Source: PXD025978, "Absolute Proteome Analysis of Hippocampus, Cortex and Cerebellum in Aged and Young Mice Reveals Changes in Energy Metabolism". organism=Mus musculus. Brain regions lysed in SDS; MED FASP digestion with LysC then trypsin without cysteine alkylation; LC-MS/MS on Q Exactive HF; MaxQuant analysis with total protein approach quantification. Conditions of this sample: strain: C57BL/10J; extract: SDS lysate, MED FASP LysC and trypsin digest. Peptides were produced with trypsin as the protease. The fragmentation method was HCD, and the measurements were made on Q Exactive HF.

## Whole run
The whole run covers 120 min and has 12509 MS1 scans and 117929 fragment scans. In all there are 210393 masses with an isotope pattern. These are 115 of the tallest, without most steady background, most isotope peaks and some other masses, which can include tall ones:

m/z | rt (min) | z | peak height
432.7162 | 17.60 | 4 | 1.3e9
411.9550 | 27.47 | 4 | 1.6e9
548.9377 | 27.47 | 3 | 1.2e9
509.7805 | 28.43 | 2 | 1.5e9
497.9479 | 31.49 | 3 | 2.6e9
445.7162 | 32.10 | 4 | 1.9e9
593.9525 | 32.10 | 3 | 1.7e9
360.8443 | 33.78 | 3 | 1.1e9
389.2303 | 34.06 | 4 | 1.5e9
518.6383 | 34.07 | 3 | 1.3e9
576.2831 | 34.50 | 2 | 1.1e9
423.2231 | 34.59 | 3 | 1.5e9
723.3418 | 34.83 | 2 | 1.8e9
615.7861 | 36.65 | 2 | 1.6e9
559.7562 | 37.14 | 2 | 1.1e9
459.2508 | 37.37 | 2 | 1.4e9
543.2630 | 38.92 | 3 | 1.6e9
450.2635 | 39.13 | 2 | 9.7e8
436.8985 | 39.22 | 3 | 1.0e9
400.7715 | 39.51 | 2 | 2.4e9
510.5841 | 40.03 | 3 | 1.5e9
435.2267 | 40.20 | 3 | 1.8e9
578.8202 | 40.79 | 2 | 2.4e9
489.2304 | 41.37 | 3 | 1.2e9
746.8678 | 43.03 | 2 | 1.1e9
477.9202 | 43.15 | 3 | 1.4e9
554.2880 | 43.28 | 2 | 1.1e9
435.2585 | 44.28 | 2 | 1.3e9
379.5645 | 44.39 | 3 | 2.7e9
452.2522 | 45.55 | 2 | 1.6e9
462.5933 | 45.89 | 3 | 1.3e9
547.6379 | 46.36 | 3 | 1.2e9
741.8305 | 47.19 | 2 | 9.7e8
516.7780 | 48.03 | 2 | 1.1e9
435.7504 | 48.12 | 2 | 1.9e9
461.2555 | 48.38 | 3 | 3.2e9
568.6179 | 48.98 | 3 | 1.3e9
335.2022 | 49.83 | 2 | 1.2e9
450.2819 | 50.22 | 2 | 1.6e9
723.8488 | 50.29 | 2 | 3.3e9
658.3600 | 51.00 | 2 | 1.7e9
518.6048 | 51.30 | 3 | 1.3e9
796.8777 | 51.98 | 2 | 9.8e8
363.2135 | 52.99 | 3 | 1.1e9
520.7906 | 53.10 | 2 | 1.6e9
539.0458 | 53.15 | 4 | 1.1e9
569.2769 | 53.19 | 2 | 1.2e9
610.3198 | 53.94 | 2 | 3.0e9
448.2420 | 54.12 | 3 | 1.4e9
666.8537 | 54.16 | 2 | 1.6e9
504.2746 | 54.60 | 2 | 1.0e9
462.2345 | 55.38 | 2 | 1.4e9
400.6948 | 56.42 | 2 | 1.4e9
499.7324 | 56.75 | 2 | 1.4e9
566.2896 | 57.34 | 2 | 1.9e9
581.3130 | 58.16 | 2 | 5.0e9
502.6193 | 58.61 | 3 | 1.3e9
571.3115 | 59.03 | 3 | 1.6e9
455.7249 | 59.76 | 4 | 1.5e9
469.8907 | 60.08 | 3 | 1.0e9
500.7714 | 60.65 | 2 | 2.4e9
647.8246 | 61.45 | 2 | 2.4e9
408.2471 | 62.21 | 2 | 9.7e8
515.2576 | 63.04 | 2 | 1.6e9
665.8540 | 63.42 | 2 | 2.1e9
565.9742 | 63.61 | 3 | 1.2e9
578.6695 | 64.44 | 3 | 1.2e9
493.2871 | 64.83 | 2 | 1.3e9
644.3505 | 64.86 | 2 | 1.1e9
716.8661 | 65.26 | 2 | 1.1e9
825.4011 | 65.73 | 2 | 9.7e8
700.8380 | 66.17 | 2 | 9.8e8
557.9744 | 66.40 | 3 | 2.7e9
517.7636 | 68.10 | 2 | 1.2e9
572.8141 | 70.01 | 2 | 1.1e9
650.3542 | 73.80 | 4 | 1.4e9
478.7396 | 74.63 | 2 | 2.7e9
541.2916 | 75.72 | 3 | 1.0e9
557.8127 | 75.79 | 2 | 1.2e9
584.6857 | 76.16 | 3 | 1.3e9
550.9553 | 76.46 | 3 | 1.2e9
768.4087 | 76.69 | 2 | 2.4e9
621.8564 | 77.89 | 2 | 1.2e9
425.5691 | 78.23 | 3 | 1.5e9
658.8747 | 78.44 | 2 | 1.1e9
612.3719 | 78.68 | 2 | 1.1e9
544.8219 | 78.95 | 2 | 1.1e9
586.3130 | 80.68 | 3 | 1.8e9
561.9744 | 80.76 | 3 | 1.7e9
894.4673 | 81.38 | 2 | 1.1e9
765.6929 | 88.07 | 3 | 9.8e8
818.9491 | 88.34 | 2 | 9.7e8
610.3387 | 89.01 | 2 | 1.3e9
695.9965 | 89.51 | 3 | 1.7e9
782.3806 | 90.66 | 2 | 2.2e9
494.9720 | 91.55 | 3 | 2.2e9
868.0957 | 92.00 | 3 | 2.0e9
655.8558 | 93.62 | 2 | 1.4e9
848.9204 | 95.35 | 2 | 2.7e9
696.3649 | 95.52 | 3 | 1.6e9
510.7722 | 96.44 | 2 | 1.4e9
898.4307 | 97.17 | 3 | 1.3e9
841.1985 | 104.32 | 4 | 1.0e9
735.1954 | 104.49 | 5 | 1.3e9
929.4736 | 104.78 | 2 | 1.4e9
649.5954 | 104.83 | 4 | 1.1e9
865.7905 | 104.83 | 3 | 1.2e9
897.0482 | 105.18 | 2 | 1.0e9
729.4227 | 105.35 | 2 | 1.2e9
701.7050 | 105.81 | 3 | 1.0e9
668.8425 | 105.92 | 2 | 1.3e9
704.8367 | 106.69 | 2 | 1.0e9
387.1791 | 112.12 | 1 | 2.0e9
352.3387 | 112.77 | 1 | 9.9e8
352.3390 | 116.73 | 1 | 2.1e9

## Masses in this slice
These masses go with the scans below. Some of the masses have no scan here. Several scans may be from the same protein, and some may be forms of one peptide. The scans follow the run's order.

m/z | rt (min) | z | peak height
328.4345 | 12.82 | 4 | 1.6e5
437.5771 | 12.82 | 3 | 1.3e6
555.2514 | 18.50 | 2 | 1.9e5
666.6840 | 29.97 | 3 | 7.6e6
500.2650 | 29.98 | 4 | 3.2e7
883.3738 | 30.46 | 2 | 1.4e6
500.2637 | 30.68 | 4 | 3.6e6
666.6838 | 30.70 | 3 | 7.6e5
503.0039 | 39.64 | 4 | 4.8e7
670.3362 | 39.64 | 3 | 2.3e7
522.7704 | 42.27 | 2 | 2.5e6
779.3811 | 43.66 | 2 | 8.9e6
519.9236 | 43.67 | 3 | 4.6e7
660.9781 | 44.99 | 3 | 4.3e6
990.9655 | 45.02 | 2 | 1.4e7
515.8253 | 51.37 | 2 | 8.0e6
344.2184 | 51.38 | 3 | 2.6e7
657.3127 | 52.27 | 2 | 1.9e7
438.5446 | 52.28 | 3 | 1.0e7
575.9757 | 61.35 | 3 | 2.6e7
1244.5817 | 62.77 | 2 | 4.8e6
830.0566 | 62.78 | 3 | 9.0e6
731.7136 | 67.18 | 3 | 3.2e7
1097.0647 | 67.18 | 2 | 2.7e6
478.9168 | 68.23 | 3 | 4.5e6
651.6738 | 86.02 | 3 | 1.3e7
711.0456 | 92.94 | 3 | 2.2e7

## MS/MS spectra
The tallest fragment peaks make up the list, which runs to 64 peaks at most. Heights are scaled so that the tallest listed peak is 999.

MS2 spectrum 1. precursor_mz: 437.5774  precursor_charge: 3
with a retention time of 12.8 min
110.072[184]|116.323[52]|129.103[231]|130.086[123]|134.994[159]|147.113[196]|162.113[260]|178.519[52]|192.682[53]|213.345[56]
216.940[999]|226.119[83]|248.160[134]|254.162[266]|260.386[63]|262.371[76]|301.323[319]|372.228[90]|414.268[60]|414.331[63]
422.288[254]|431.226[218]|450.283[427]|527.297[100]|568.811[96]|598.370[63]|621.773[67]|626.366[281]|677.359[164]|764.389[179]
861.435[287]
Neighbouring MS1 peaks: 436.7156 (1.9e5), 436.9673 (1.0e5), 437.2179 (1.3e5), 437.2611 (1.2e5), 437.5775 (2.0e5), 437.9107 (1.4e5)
Ions assigned: 147.113 -> y1, 677.359 -> y6, 764.389 -> y7, 431.226 -> y8^2, 254.162 -> b2, 450.283 -> b4, 129.103 -> y1-H2O, 130.086 -> y1-NH3, 568.811 -> y11-H2O^2, 422.288 -> a4
Peptide call: RPPVPSSGRTEK (probable)
Protein: Ankyrin-2 (Ank2, Q8C8R3)

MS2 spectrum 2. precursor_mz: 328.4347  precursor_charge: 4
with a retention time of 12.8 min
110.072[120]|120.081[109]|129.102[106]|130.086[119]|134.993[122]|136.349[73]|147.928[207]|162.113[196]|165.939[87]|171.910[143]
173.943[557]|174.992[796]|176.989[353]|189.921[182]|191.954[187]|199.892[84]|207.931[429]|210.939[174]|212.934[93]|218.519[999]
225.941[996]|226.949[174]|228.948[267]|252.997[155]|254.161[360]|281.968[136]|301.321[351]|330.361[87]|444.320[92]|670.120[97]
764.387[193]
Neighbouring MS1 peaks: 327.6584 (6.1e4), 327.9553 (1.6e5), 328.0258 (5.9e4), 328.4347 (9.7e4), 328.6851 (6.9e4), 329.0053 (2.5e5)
Ions assigned: 764.387 -> y7, 254.161 -> b2, 129.102 -> y1-H2O, 130.086 -> y1-NH3
Peptide call: RPPVPSSGRTEK (uncertain)
Protein: Ankyrin-2 (Ank2, Q8C8R3), if the peptide is right

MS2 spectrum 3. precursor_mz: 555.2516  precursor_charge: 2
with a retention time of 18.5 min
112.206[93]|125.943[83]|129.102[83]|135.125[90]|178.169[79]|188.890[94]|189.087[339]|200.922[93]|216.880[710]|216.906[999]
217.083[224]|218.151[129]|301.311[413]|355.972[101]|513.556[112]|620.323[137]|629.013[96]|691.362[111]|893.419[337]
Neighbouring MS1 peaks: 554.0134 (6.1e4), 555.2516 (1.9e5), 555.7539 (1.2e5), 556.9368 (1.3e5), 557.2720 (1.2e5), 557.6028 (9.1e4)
Ions assigned: 218.151 -> y2, 620.323 -> y6, 691.362 -> y7, 893.419 -> y9, 217.083 -> b2, 129.102 -> y1-H2O, 189.087 -> a2
Peptide call: SESDASSLDAK (probable)
Protein: Ankyrin-2 (Ank2, Q8C8R3)

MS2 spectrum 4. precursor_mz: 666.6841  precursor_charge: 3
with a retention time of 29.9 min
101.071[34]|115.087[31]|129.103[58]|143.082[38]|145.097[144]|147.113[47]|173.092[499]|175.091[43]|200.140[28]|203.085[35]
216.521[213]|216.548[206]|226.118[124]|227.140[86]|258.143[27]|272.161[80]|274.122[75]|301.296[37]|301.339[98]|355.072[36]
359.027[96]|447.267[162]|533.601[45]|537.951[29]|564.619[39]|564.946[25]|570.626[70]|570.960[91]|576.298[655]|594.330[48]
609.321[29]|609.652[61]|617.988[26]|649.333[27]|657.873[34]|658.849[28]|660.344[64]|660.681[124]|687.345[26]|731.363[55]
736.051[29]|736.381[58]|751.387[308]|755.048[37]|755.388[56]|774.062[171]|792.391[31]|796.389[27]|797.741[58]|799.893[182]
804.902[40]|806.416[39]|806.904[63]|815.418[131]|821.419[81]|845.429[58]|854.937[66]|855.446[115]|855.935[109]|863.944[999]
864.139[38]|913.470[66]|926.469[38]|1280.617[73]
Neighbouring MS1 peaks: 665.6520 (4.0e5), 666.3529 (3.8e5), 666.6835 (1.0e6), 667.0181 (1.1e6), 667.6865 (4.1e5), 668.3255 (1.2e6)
Ions assigned: 147.113 -> y1, 447.267 -> y4, 594.330 -> y11^2, 658.849 -> y12^2, 751.387 -> y14^2, 815.418 -> y15^2, 863.944 -> y16^2, 576.298 -> y16^3, 913.470 -> y17^2, 609.321 -> y17^3, 173.092 -> b2, 272.161 -> b3, 804.902 -> b16^2, 926.469 -> b18^2, 129.103 -> y1-H2O, 806.416 -> y15-H2O^2, 806.904 -> y15-NH3^2, 854.937 -> y16-H2O^2, 796.389 -> b16-NH3^2, 145.097 -> a2, 660.681 -> precursor-H2O^3, 226.118 -> internal PQ, 101.071 -> Imm-Q, 609.652 -> y17^3 iso1, 855.446 -> y16-H2O^2 iso1
Peptide call: TAVPQGQETLSRAPDGRSK (secure)
Protein: Ankyrin-2 (Ank2, Q8C8R3)

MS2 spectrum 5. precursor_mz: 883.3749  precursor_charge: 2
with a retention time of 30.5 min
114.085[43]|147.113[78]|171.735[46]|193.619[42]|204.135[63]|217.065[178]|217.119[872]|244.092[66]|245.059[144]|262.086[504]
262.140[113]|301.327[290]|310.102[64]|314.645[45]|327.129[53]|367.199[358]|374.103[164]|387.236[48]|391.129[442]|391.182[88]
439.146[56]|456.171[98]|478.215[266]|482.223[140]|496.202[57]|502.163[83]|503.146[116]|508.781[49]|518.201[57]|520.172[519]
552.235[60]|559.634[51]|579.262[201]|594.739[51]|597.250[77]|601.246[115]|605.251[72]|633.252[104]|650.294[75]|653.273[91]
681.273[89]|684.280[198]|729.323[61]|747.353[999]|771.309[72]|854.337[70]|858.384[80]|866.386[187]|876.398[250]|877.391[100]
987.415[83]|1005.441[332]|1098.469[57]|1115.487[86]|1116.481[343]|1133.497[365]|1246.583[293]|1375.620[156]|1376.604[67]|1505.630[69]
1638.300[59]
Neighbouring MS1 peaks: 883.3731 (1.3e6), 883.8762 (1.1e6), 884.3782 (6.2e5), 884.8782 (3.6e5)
Ions assigned: 147.113 -> y1, 262.140 -> y2, 391.182 -> y3, 478.215 -> y4, 579.262 -> y5, 650.294 -> y6, 747.353 -> y7, 876.398 -> y8, 1005.441 -> y9, 1133.497 -> y10, 1246.583 -> y11, 1375.620 -> y12, 262.086 -> b2, 391.129 -> b3, 520.172 -> b4, 633.252 -> b5, 858.384 -> y8-H2O, 1115.487 -> y10-H2O, 1116.481 -> y10-NH3, 245.059 -> b2-NH3, 327.129 -> b3-CH4SO, 374.103 -> b3-NH3, 456.171 -> b4-CH4SO, 502.163 -> b4-H2O, 503.146 -> b4-NH3, 244.092 -> internal NE, 601.246 -> internal PATSED
Peptide call: M[Oxidation]NEEIQEEPATSEDK (secure)
Protein: Ankyrin-2 (Ank2, Q8C8R3)

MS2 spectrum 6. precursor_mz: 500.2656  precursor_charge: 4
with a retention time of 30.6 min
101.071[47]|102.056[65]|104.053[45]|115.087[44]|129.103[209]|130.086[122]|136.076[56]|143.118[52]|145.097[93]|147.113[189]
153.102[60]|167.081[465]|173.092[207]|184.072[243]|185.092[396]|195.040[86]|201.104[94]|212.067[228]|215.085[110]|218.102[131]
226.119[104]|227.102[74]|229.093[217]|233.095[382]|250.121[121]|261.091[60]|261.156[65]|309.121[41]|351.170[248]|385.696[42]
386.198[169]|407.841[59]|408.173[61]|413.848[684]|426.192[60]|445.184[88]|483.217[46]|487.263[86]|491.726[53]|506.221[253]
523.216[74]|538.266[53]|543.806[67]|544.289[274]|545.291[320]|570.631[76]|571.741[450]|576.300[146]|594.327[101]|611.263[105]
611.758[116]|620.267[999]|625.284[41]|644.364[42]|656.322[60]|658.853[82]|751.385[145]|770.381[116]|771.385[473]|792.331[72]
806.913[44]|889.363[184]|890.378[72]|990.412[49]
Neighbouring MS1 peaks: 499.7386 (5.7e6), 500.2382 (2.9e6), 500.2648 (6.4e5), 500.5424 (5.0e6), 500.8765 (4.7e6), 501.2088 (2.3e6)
The same neutral mass as scan 4, at another charge. Shared peaks include scan 4's b2, y1, y11^2, y12^2, y14^2 and y16^3.
Ions assigned: 147.113 -> y1, 487.263 -> y9^2, 543.806 -> y10^2, 594.327 -> y11^2, 658.853 -> y12^2, 751.385 -> y14^2, 576.300 -> y16^3, 173.092 -> b2, 129.103 -> y1-H2O, 130.086 -> y1-NH3, 544.289 -> y5-H2O, 806.913 -> y15-NH3^2, 145.097 -> a2, 101.071 -> Imm-Q, 102.056 -> Imm-E
Peptide call: TAVPQGQETLSRAPDGRSK (probable)
Protein: Ankyrin-2 (Ank2, Q8C8R3)

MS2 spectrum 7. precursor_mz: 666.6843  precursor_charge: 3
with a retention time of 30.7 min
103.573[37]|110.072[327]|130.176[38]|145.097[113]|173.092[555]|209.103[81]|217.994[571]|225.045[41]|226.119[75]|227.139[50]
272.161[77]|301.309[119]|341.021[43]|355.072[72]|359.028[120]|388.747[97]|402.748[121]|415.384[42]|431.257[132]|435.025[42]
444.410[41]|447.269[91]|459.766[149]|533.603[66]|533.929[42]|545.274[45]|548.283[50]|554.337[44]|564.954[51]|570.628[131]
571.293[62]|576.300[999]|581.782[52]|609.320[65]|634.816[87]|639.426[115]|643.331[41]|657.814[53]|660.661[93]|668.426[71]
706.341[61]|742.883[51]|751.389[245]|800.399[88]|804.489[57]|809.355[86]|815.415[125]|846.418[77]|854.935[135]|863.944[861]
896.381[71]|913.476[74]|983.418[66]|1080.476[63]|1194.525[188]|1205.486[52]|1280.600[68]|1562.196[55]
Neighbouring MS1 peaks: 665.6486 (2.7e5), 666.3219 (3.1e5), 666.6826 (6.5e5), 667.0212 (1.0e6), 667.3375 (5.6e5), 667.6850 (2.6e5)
The same precursor as scan 4. Shared peaks include scan 4's b3, y4, y14^2, y15^2, y16^2, y16^3, y17^2 and y17^3.
Ions assigned: 447.269 -> y4, 751.389 -> y14^2, 815.415 -> y15^2, 863.944 -> y16^2, 576.300 -> y16^3, 913.476 -> y17^2, 609.320 -> y17^3, 173.092 -> b2, 272.161 -> b3, 545.274 -> y5-NH3, 742.883 -> y14-NH3^2, 854.935 -> y16-H2O^2, 145.097 -> a2
Peptide call: TAVPQGQETLSRAPDGRSK (probable)
Protein: Ankyrin-2 (Ank2, Q8C8R3)

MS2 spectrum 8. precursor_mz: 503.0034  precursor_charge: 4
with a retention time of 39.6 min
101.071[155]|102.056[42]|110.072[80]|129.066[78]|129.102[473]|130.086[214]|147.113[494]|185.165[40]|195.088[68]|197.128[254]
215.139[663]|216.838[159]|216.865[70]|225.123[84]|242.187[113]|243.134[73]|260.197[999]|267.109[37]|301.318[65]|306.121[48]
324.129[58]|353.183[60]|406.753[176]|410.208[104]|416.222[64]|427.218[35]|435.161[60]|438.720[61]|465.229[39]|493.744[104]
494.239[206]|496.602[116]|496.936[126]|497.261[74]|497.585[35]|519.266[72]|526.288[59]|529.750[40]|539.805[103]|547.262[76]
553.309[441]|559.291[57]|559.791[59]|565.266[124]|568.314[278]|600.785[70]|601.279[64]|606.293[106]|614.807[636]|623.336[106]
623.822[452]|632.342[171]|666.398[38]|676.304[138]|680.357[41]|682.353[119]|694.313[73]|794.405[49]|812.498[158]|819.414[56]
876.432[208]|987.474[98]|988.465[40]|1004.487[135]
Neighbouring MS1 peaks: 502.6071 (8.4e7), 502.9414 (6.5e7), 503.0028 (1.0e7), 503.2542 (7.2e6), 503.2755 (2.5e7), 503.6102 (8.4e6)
Ions assigned: 147.113 -> y1, 465.229 -> y8^2, 529.750 -> y9^2, 565.266 -> y10^2, 600.785 -> y11^2, 427.218 -> b4, 526.288 -> b5, 623.336 -> b6, 129.102 -> y1-H2O, 130.086 -> y1-NH3, 102.056 -> Imm-E, 110.072 -> Imm-H
Peptide call: TPEVVPSVAAEESHRGSEK (probable)
Protein: Ankyrin-2 (Ank2, Q8C8R3)

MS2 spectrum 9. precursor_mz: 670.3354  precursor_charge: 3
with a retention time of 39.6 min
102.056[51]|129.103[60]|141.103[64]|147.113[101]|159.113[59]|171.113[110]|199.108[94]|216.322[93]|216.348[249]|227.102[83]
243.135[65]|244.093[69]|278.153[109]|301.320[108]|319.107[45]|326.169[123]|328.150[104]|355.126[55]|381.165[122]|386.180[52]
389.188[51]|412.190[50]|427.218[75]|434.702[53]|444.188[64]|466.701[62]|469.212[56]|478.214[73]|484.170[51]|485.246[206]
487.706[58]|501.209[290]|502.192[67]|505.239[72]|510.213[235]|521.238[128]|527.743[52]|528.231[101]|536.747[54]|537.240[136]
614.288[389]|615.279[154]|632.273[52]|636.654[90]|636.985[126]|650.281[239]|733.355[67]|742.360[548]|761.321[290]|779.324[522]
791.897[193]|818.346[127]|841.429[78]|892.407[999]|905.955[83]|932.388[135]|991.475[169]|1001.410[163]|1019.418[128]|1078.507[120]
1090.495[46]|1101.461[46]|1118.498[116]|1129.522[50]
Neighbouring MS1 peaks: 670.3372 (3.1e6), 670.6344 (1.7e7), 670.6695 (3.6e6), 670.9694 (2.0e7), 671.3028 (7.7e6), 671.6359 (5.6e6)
Ions assigned: 147.113 -> y1, 1129.522 -> y10, 742.360 -> y14^2, 791.897 -> y15^2, 841.429 -> y16^2, 905.955 -> y17^2, 636.654 -> y18^3, 199.108 -> b2, 328.150 -> b3, 427.218 -> b4, 129.103 -> y1-H2O, 521.238 -> y9-NH3^2, 733.355 -> y14-H2O^2, 171.113 -> a2, 102.056 -> Imm-E, 636.985 -> y18^3 iso1
Peptide call: TPEVVPSVAAEESHRGSEK (probable)
Protein: Ankyrin-2 (Ank2, Q8C8R3)
Looks chimeric with: NRDVEM[Oxidation]GNSVIEENEMK, 3+, precursor 670.64. Ions: 278.153 -> y2, 386.180 -> b3, 485.246 -> b4, 614.288 -> b5, 650.281 -> y5, 761.321 -> b6, 779.324 -> y6, 818.346 -> b7, 892.407 -> y7, 932.388 -> b8, 991.475 -> y8, 1019.418 -> b9, 1078.507 -> y9

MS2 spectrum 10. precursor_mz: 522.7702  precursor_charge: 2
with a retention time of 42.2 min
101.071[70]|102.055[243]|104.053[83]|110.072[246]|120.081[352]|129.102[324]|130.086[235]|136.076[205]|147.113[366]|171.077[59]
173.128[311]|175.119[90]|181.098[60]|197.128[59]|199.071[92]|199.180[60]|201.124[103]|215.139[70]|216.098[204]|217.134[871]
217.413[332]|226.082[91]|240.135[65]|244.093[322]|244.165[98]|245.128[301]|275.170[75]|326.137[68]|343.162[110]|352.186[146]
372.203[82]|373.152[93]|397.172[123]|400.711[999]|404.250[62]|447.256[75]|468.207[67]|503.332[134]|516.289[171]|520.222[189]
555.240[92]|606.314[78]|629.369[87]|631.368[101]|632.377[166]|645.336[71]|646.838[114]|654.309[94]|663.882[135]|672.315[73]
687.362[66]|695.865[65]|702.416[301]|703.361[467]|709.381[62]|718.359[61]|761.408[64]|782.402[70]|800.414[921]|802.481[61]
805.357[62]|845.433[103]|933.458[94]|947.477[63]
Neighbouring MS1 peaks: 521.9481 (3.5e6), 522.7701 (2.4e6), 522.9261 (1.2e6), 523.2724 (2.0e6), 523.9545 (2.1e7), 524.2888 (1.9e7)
Ions assigned: 147.113 -> y1, 404.250 -> y4, 606.314 -> y6, 703.361 -> y7, 352.186 -> y7^2, 800.414 -> y8, 400.711 -> y8^2, 947.477 -> y9, 245.128 -> b2, 129.102 -> y1-H2O, 130.086 -> y1-NH3, 782.402 -> y8-H2O, 217.134 -> a2, 397.172 -> internal PPSD, 468.207 -> internal PPSDA, 555.240 -> internal PPSDAS, 120.081 -> Imm-F
Peptide call: PFPPSDASVK (secure)
Protein: Ankyrin-2 (Ank2, Q8C8R3)

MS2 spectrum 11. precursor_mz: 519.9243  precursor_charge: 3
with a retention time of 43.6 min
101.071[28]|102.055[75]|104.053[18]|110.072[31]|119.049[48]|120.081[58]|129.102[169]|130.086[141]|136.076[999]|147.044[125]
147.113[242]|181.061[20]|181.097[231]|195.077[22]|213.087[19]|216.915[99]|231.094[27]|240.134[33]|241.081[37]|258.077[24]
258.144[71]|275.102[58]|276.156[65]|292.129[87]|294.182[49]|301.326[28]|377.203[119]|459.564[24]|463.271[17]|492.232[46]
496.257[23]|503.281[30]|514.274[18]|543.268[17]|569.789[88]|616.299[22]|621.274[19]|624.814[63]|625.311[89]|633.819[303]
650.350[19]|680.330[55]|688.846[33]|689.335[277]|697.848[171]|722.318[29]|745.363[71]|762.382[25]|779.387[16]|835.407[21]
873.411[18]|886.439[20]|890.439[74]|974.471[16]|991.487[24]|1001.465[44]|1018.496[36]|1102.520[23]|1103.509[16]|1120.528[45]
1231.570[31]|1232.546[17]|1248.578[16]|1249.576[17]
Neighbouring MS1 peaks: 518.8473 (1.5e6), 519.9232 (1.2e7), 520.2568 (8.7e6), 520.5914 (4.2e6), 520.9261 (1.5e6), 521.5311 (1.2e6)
Ions assigned: 147.113 -> y1, 276.156 -> y2, 377.203 -> y3, 492.232 -> y4, 621.274 -> y5, 722.318 -> y6, 835.407 -> y7, 496.257 -> y8^2, 569.789 -> y9^2, 633.819 -> y10^2, 697.848 -> y11^2, 292.129 -> b2, 129.102 -> y1-H2O, 130.086 -> y1-NH3, 258.144 -> y2-H2O, 974.471 -> y8-NH3, 624.814 -> y10-H2O^2, 625.311 -> y10-NH3^2, 688.846 -> y11-H2O^2, 689.335 -> y11-NH3^2, 275.102 -> b2-NH3, 101.071 -> Imm-Q, 102.055 -> Imm-E, 120.081 -> Imm-F, 136.076 -> Imm-Y
Peptide call: YQQFRLTEDTEK (secure)
Protein: Ankyrin-2 (Ank2, Q8C8R3)

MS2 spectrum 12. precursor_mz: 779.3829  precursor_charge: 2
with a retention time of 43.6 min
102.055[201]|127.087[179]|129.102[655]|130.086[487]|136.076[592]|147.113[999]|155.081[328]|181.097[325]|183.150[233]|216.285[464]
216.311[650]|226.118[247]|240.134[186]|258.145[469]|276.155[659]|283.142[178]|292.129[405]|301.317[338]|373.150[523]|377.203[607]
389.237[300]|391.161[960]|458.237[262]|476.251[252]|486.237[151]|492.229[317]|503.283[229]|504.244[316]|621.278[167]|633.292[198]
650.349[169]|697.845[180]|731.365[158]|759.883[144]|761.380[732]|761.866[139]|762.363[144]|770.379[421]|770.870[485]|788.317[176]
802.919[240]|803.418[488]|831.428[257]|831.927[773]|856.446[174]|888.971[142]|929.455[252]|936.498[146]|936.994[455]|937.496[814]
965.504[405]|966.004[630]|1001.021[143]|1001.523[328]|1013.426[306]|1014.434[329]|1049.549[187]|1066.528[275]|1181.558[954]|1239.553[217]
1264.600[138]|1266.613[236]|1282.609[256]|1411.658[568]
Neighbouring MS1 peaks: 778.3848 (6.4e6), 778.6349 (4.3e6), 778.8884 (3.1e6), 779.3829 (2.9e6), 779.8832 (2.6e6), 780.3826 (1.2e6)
The same neutral mass as scan 11, in a different charge state and at about the same time. Shared peaks include that scan's b2, y1, y2, y3, y4, y5 and y11^2.
Ions assigned: 147.113 -> y1, 276.155 -> y2, 377.203 -> y3, 492.229 -> y4, 621.278 -> y5, 1266.613 -> y10, 697.845 -> y11^2, 292.129 -> b2, 937.496 -> b7, 1066.528 -> b8, 1181.558 -> b9, 1282.609 -> b10, 1411.658 -> b11, 129.102 -> y1-H2O, 130.086 -> y1-NH3, 258.145 -> y2-H2O, 1264.600 -> b10-H2O, 633.292 -> b10-NH3^2, 770.379 -> precursor-H2O^2, 770.870 -> precursor-NH3^2, 102.055 -> Imm-E, 136.076 -> Imm-Y
Peptide call: YQQFRLTEDTEK (secure)
Protein: Ankyrin-2 (Ank2, Q8C8R3)

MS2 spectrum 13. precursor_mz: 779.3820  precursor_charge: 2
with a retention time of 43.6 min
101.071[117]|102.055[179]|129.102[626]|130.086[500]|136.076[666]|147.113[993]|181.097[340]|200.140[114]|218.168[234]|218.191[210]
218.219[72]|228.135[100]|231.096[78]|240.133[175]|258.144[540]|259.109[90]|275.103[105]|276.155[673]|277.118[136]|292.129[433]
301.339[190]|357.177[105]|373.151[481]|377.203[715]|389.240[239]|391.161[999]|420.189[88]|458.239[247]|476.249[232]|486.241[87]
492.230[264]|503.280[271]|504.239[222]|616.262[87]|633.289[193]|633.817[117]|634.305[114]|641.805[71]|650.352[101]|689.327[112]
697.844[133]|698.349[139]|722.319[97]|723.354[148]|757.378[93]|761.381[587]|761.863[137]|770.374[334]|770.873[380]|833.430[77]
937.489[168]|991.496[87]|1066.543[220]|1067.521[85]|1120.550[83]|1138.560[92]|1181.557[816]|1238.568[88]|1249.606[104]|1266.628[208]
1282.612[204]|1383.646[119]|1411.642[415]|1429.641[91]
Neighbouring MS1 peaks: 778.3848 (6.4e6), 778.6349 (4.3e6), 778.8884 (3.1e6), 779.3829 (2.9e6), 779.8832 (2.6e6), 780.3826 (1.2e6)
Same neutral mass as scan 11, in a different charge state and at about the same time. Shared peaks include that scan's b2, y1, y2, y3, y4, y6, y10^2 and y11^2.
Ions assigned: 147.113 -> y1, 276.155 -> y2, 377.203 -> y3, 492.230 -> y4, 722.319 -> y6, 991.496 -> y8, 1138.560 -> y9, 1266.628 -> y10, 633.817 -> y10^2, 697.844 -> y11^2, 292.129 -> b2, 420.189 -> b3, 723.354 -> b5, 937.489 -> b7, 1066.543 -> b8, 1181.557 -> b9, 1282.612 -> b10, 641.805 -> b10^2, 1411.642 -> b11, 129.102 -> y1-H2O, 130.086 -> y1-NH3, 258.144 -> y2-H2O, 1120.550 -> y9-H2O, 1249.606 -> y10-NH3, 689.327 -> y11-NH3^2, 275.103 -> b2-NH3, 633.289 -> b10-NH3^2, 1383.646 -> a11, 770.374 -> precursor-H2O^2, 770.873 -> precursor-NH3^2, 231.096 -> internal TE, 101.071 -> Imm-Q, 102.055 -> Imm-E, 136.076 -> Imm-Y, 698.349 -> y11^2 iso1
Peptide call: YQQFRLTEDTEK (secure)
Protein: Ankyrin-2 (Ank2, Q8C8R3)

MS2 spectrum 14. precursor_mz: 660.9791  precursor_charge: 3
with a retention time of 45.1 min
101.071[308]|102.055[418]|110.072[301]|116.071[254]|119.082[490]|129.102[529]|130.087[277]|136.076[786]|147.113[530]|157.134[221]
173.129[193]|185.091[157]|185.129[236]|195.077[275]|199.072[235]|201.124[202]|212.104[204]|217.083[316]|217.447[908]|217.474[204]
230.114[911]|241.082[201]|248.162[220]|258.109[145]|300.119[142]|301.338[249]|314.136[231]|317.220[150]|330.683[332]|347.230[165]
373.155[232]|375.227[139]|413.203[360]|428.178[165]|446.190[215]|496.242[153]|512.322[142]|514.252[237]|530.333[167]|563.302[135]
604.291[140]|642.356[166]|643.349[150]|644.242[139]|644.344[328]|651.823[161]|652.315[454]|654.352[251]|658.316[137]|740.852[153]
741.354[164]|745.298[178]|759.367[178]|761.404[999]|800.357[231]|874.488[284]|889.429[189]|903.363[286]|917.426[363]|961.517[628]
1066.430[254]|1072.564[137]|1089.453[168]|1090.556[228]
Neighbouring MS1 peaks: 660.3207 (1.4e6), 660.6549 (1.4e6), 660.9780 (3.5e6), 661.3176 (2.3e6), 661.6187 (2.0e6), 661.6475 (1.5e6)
Ions assigned: 147.113 -> y1, 248.162 -> y2, 347.230 -> y3, 563.302 -> y5, 330.683 -> y6^2, 761.404 -> y7, 874.488 -> y8, 961.517 -> y9, 1090.556 -> y10, 230.114 -> b2, 446.190 -> b4, 129.102 -> y1-H2O, 130.087 -> y1-NH3, 116.071 -> y2-NH3^2, 642.356 -> y6-H2O, 1072.564 -> y10-H2O, 651.823 -> y12-NH3^2, 759.367 -> y14-H2O^2, 212.104 -> b2-H2O, 300.119 -> b3-NH3, 428.178 -> b4-H2O, 644.242 -> b6-H2O, 745.298 -> b7-H2O, 314.136 -> internal PSE, 413.203 -> internal PSEV, 514.252 -> internal PSEVT, 101.071 -> Imm-Q, 102.055 -> Imm-E
Peptide call: TQSESETQESLTPSEVTK (secure)
Protein: Ankyrin-2 (Ank2, Q8C8R3)

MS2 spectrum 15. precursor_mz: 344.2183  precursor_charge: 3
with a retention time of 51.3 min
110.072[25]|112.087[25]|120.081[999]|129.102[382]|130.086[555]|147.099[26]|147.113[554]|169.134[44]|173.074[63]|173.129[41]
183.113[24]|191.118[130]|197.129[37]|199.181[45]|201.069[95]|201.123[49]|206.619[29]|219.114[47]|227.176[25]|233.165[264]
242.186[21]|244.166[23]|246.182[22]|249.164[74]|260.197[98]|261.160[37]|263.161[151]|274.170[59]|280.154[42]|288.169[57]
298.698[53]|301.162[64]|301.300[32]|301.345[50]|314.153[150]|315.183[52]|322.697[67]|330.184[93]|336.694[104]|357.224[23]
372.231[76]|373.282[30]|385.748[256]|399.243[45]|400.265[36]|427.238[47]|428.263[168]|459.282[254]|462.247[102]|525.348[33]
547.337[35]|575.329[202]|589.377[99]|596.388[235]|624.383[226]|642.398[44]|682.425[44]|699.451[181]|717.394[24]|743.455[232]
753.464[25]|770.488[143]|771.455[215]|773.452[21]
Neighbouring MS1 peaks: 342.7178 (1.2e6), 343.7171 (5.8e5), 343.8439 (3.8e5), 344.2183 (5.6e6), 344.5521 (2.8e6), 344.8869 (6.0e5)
Ions assigned: 147.113 -> y1, 246.182 -> y2, 699.451 -> y6, 770.488 -> y7, 385.748 -> y7^2, 459.282 -> y8^2, 261.160 -> b2, 575.329 -> b5, 288.169 -> b5^2, 129.102 -> y1-H2O, 130.086 -> y1-NH3, 682.425 -> y6-NH3, 753.464 -> y7-NH3, 233.165 -> a2, 547.337 -> a5, 169.134 -> internal PV-CO, 191.118 -> internal FA-CO, 197.129 -> internal PV, 219.114 -> internal FA, 357.224 -> internal SRL, 428.263 -> internal ASRL, 462.247 -> internal FASR, 112.087 -> Imm-R-NH3, 120.081 -> Imm-F
Peptide call: LFASRLPVK (secure)
Protein: Ankyrin-2 (Ank2, Q8C8R3)

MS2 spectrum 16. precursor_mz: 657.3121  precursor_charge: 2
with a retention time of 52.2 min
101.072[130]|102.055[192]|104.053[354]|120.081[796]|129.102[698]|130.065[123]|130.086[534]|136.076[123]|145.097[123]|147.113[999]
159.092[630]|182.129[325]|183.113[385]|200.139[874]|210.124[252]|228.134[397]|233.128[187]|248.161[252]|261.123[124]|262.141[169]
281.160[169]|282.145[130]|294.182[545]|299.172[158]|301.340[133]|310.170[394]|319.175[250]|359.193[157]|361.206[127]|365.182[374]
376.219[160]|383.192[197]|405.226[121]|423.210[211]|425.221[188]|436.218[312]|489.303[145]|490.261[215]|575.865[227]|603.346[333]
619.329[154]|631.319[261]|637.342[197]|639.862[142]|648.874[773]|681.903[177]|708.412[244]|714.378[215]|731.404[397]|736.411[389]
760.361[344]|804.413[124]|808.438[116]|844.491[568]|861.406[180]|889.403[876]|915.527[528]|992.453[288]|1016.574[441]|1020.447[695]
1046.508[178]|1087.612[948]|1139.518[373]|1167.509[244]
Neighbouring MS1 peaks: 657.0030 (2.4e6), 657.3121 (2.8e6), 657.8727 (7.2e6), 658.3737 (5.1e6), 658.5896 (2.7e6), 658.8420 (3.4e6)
Ions assigned: 147.113 -> y1, 294.182 -> y2, 425.221 -> y3, 405.226 -> b3, 631.319 -> b5, 760.361 -> b6, 889.403 -> b7, 1020.447 -> b8, 1167.509 -> b9, 129.102 -> y1-H2O, 130.086 -> y1-NH3, 1139.518 -> y9-H2O, 861.406 -> a7, 992.453 -> a8, 102.055 -> Imm-E, 104.053 -> Imm-M, 120.081 -> Imm-F
Peptide call: RFTPEEEMFK (secure)
Protein: Ankyrin-2 (Ank2, Q8C8R3)
Looks chimeric with: QVATALQNLQTK, 2+, precursor 657.87. Ions: 228.134 -> b2, 248.161 -> y2, 299.172 -> b3, 376.219 -> y3, 489.303 -> y4, 603.346 -> y5, 731.404 -> y6, 844.491 -> y7, 915.527 -> y8, 1016.574 -> y9, 1087.612 -> y10

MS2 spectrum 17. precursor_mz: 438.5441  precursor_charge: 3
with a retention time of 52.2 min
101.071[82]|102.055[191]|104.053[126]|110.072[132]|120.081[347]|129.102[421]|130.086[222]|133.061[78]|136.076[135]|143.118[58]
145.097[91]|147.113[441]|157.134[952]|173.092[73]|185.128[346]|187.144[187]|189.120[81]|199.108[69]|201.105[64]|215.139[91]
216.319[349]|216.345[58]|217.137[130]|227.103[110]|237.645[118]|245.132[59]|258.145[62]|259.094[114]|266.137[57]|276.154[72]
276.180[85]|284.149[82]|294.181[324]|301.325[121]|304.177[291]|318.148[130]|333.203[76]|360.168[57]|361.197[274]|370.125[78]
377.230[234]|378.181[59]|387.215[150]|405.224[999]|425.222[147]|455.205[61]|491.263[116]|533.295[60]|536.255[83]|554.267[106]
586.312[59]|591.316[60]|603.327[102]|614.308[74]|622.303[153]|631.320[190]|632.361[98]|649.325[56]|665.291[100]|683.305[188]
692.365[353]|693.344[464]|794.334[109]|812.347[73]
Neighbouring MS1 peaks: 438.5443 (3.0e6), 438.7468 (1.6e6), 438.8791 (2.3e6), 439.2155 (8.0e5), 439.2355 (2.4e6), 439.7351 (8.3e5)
Same neutral mass as scan 16, in a different charge state and at about the same time. Shared peaks include scan 16's b3, b5, y1, y2 and y3.
Ions assigned: 147.113 -> y1, 294.181 -> y2, 425.222 -> y3, 554.267 -> y4, 683.305 -> y5, 812.347 -> y6, 455.205 -> y7^2, 304.177 -> b2, 405.224 -> b3, 631.320 -> b5, 129.102 -> y1-H2O, 130.086 -> y1-NH3, 536.255 -> y4-H2O, 665.291 -> y5-H2O, 794.334 -> y6-H2O, 387.215 -> b3-H2O, 276.180 -> a2, 377.230 -> a3, 603.327 -> a5, 102.055 -> Imm-E, 104.053 -> Imm-M, 120.081 -> Imm-F
Peptide call: RFTPEEEMFK (secure)
Protein: Ankyrin-2 (Ank2, Q8C8R3)

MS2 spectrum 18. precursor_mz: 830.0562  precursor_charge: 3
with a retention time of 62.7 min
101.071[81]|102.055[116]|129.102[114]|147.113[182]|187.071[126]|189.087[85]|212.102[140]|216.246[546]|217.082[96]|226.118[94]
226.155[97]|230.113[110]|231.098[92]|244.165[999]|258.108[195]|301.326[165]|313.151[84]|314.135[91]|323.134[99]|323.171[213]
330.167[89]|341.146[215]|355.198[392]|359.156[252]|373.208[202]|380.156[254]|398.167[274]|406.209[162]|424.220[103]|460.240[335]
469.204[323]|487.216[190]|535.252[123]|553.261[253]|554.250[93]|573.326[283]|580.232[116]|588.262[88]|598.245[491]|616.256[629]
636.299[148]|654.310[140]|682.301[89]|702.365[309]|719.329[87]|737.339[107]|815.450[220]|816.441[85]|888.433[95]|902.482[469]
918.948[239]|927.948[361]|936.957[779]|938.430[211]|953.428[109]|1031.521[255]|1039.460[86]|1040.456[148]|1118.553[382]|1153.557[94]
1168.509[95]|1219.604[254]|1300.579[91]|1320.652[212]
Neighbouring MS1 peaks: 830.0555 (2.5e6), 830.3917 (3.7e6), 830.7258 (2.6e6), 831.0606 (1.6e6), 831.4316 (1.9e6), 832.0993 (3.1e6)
Ions assigned: 147.113 -> y1, 244.165 -> y2, 373.208 -> y3, 460.240 -> y4, 573.326 -> y5, 702.365 -> y6, 815.450 -> y7, 902.482 -> y8, 1031.521 -> y9, 1118.553 -> y10, 1219.604 -> y11, 1320.652 -> y12, 888.433 -> y16^2, 936.957 -> y17^2, 187.071 -> b2, 258.108 -> b3, 359.156 -> b4, 487.216 -> b6, 616.256 -> b7, 1039.460 -> b11, 1168.509 -> b12, 129.102 -> y1-H2O, 226.155 -> y2-H2O, 355.198 -> y3-H2O, 927.948 -> y17-H2O^2, 341.146 -> b4-H2O, 398.167 -> b5-H2O, 469.204 -> b6-H2O, 598.245 -> b7-H2O, 102.055 -> a1, 230.113 -> a3, 588.262 -> a7, 189.087 -> internal TS, 217.082 -> internal SE, 226.118 -> internal PQ, 231.098 -> internal TE, 314.135 -> internal SEP, 323.171 -> internal PPQ, 330.167 -> internal ESL, 424.220 -> internal PPQT, 553.261 -> internal PPQTE, 654.310 -> internal PPQTET, 101.071 -> Imm-Q
Peptide call: EGATGAEPPQTETTSESLELSEPK (secure)
Protein: Ankyrin-2 (Ank2, Q8C8R3)

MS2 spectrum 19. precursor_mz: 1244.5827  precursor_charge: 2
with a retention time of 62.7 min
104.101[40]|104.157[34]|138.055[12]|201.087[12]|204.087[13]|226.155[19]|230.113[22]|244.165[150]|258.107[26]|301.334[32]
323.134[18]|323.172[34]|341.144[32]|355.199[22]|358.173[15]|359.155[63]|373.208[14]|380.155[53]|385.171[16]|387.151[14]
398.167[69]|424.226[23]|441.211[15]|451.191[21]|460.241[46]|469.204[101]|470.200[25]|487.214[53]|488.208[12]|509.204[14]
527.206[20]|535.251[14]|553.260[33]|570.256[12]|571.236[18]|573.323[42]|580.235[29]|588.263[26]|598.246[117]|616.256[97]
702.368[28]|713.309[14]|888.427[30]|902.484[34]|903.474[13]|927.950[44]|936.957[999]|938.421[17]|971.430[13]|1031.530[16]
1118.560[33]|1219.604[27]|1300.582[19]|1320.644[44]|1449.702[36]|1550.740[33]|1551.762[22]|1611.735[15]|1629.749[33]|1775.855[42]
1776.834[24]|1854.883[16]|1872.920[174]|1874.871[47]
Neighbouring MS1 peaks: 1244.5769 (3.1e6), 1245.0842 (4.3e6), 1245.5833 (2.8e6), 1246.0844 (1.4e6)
Same neutral mass as scan 18, in a different charge state and at about the same time. Shared peaks include that scan's y6, y8, y9, y10, y11, y12, y16^2 and y17^2.
Ions assigned: 244.165 -> y2, 373.208 -> y3, 460.241 -> y4, 573.323 -> y5, 702.368 -> y6, 902.484 -> y8, 1031.530 -> y9, 1118.560 -> y10, 1219.604 -> y11, 1320.644 -> y12, 1449.702 -> y13, 1550.740 -> y14, 1775.855 -> y16, 888.427 -> y16^2, 1872.920 -> y17, 936.957 -> y17^2, 258.107 -> b3, 359.155 -> b4, 487.214 -> b6, 616.256 -> b7, 713.309 -> b8, 938.421 -> b10, 226.155 -> y2-H2O, 355.199 -> y3-H2O, 1854.883 -> y17-H2O, 927.950 -> y17-H2O^2, 341.144 -> b4-H2O, 398.167 -> b5-H2O, 469.204 -> b6-H2O, 598.246 -> b7-H2O, 230.113 -> a3, 588.263 -> a7, 201.087 -> internal AE, 323.172 -> internal PPQ, 553.260 -> internal PPQTE
Peptide call: EGATGAEPPQTETTSESLELSEPK (secure)
Protein: Ankyrin-2 (Ank2, Q8C8R3)

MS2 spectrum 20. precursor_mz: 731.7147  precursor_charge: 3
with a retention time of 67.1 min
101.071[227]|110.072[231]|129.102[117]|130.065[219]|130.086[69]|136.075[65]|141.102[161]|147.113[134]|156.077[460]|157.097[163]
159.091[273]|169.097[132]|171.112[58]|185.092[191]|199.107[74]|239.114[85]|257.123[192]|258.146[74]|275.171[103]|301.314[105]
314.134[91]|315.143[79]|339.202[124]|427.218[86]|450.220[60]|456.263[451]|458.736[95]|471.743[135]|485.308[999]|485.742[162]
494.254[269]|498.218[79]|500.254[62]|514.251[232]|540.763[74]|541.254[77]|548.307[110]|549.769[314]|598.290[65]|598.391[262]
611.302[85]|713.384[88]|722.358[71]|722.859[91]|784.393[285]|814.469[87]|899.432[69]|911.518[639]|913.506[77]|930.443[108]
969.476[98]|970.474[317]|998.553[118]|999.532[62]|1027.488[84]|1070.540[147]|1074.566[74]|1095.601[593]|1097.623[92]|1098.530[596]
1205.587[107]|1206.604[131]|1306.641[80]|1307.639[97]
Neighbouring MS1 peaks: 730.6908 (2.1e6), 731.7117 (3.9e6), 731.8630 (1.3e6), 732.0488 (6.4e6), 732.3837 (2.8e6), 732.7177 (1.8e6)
Ions assigned: 147.113 -> y1, 275.171 -> y2, 485.308 -> y4, 598.391 -> y5, 814.469 -> y7, 911.518 -> y8, 456.263 -> y8^2, 998.553 -> y9, 1095.601 -> y10, 548.307 -> y10^2, 169.097 -> b2, 784.393 -> b7, 970.474 -> b8, 485.742 -> b8^2, 1098.530 -> b9, 549.769 -> b9^2, 598.290 -> b10^2, 129.102 -> y1-H2O, 130.086 -> y1-NH3, 258.146 -> y2-NH3, 540.763 -> b9-H2O^2, 541.254 -> b9-NH3^2, 141.102 -> a2, 1070.540 -> a9, 157.097 -> internal PS-CO, 171.112 -> internal PT-CO, 185.092 -> internal PS, 199.107 -> internal PT, 314.134 -> internal PTD, 315.143 -> internal WQ, 339.202 -> internal PLQ, 427.218 -> internal PTDI, 498.218 -> internal PSPTD, 611.302 -> internal PSPTDI, 101.071 -> Imm-Q, 159.091 -> Imm-W
Peptide call: APTQRTEWQPSPTDIPLQK (secure)
Protein: Ankyrin-2 (Ank2, Q8C8R3)

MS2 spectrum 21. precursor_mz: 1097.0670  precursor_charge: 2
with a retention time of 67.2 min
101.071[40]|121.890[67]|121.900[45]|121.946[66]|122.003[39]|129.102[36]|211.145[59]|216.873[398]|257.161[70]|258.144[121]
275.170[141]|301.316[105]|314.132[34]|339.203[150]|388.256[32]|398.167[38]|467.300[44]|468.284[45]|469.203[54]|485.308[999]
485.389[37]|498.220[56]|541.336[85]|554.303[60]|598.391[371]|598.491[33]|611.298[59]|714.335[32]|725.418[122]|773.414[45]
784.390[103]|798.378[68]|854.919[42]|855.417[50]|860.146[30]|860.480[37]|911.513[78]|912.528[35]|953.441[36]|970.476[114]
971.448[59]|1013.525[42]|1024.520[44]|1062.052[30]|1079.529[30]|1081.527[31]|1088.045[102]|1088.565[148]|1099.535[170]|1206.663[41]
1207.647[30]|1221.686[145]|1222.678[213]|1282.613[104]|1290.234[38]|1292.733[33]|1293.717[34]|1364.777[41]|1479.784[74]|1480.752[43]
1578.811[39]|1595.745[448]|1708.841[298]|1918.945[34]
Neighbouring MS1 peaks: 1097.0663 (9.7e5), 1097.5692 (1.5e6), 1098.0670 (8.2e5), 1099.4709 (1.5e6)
The same neutral mass as scan 20, at another charge and at about the same time. The peaks in common include that scan's b7, b8, y2, y4, y5 and y8.
Ions assigned: 275.170 -> y2, 388.256 -> y3, 485.308 -> y4, 598.391 -> y5, 911.513 -> y8, 554.303 -> b5, 784.390 -> b7, 970.476 -> b8, 1282.613 -> b11, 1595.745 -> b14, 798.378 -> b14^2, 1708.841 -> b15, 854.919 -> b15^2, 1918.945 -> b17, 129.102 -> y1-H2O, 257.161 -> y2-H2O, 258.144 -> y2-NH3, 467.300 -> y4-H2O, 468.284 -> y4-NH3, 953.441 -> b8-NH3, 1088.045 -> precursor-H2O^2, 1088.565 -> precursor-NH3^2, 211.145 -> internal IP, 314.132 -> internal PTD, 339.203 -> internal PLQ, 498.220 -> internal PSPTD, 611.298 -> internal PSPTDI, 101.071 -> Imm-Q, 855.417 -> b15^2 iso1
Peptide call: APTQRTEWQPSPTDIPLQK (probable)
Protein: Ankyrin-2 (Ank2, Q8C8R3)
Looks chimeric with: DAAGTAQVDAAPVASAAPSPPVTK, 2+, precursor 1096.57. Ions: 541.336 -> y5, 725.418 -> y7, 971.448 -> b11, 1221.686 -> y13

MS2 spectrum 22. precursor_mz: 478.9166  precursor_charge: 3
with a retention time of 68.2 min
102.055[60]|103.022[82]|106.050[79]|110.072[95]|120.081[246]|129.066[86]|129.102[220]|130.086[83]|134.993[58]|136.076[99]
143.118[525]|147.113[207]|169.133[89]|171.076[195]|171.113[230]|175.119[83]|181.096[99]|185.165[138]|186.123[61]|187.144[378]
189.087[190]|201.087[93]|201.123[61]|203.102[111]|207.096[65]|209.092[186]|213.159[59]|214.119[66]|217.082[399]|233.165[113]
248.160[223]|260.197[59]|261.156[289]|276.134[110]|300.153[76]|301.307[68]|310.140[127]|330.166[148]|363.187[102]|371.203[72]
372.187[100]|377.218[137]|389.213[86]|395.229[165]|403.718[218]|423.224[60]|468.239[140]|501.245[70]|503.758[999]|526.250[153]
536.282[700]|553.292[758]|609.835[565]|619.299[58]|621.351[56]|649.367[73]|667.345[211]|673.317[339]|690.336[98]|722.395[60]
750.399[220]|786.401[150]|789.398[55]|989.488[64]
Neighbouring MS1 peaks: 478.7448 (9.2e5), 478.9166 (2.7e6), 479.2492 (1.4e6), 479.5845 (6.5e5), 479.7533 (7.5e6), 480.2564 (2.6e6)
Ions assigned: 175.119 -> y1, 403.718 -> y7^2, 468.239 -> y8^2, 503.758 -> y9^2, 553.292 -> y10^2, 609.835 -> y11^2, 667.345 -> y12^2, 217.082 -> b2, 330.166 -> b3, 619.299 -> y5-NH3, 690.336 -> y6-NH3, 789.398 -> y7-NH3, 989.488 -> y9-NH3, 189.087 -> a2, 300.153 -> internal VAE, 102.055 -> Imm-E
Peptide call: TDLVAEVASMRSR (secure)
Protein: Ankyrin-2 (Ank2, Q8C8R3)
Looks chimeric with: GLIFYDTK, 2+, precursor 478.76. Ions: 147.113 -> y1, 171.113 -> b2, 248.160 -> y2, 363.187 -> y3, 526.250 -> y4, 673.317 -> y5, 786.401 -> y6

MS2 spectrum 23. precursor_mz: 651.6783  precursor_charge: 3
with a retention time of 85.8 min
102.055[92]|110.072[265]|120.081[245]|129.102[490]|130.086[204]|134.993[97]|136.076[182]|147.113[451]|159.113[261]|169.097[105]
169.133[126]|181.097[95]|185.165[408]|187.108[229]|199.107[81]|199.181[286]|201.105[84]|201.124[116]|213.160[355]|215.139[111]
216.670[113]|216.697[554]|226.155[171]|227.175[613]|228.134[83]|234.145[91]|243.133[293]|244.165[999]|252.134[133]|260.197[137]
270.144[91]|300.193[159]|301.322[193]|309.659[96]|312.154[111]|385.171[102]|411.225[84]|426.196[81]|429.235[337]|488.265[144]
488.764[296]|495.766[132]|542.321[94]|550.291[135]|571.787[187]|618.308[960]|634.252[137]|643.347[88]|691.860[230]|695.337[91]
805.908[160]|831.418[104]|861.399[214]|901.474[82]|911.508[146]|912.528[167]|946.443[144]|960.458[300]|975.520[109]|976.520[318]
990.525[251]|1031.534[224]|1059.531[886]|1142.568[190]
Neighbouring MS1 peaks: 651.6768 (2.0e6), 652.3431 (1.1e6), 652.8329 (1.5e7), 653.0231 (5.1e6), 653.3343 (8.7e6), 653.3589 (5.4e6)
Ions assigned: 147.113 -> y1, 234.145 -> y2, 618.308 -> y6, 309.659 -> y6^2, 831.418 -> y8, 946.443 -> y9, 1142.568 -> y11, 571.787 -> y11^2, 187.108 -> b2, 300.193 -> b3, 429.235 -> b4, 542.321 -> b5, 129.102 -> y1-H2O, 130.086 -> y1-NH3, 169.097 -> b2-H2O, 411.225 -> b4-H2O, 159.113 -> a2, 252.134 -> internal PTA-H2O, 270.144 -> internal PTA, 312.154 -> internal PVD, 385.171 -> internal PSAE, 426.196 -> internal PVDN, 102.055 -> Imm-E
Peptide call: SVIEIPTAPVDNVPSAESK (secure)
Protein: Ankyrin-2 (Ank2, Q8C8R3)

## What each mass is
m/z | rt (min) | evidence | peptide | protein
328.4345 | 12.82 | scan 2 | RPPVPSSGRTEK (uncertain) | Ank2, if the peptide is right
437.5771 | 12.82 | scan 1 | RPPVPSSGRTEK | Ank2
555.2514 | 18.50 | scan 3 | SESDASSLDAK | Ank2
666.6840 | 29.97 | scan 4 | TAVPQGQETLSRAPDGRSK | Ank2
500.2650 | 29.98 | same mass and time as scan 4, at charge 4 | TAVPQGQETLSRAPDGRSK | Ank2
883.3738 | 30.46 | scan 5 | M[Oxidation]NEEIQEEPATSEDK | Ank2
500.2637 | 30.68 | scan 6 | TAVPQGQETLSRAPDGRSK | Ank2
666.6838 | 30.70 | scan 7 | TAVPQGQETLSRAPDGRSK | Ank2
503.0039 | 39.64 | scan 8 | TPEVVPSVAAEESHRGSEK | Ank2
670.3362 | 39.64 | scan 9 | TPEVVPSVAAEESHRGSEK | Ank2
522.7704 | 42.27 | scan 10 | PFPPSDASVK | Ank2
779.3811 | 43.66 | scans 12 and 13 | YQQFRLTEDTEK | Ank2
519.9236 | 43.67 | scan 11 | YQQFRLTEDTEK | Ank2
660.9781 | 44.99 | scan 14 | TQSESETQESLTPSEVTK | Ank2
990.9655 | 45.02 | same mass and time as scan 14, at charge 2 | TQSESETQESLTPSEVTK | Ank2
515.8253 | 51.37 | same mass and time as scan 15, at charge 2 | LFASRLPVK | Ank2
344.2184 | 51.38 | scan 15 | LFASRLPVK | Ank2
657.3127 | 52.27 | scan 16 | RFTPEEEMFK | Ank2
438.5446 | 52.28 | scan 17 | RFTPEEEMFK | Ank2
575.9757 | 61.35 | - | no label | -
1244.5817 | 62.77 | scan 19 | EGATGAEPPQTETTSESLELSEPK | Ank2
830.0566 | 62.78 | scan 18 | EGATGAEPPQTETTSESLELSEPK | Ank2
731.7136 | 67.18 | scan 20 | APTQRTEWQPSPTDIPLQK | Ank2
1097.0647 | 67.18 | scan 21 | APTQRTEWQPSPTDIPLQK | Ank2
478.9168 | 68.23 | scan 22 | TDLVAEVASMRSR | Ank2
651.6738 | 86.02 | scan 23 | SVIEIPTAPVDNVPSAESK | Ank2
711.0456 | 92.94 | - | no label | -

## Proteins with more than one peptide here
- Scans 1, 3, 4, 5, 6, 7, 8, 9, 10, 11, 12, 13, 14, 15, 16, 17, 18, 19, 20, 21, 22 and 23: 14 peptides of Ankyrin-2 (Ank2, Q8C8R3). These scans cover residues 1873-1884, 2059-2077, 2113-2124, 2322-2349, 2455-2467, 2540-2549, 2683-2697, 3106-3129, 3236-3254, 3305-3353 and 3390-3398 of its 3898 residues. Scan 2 may belong here too.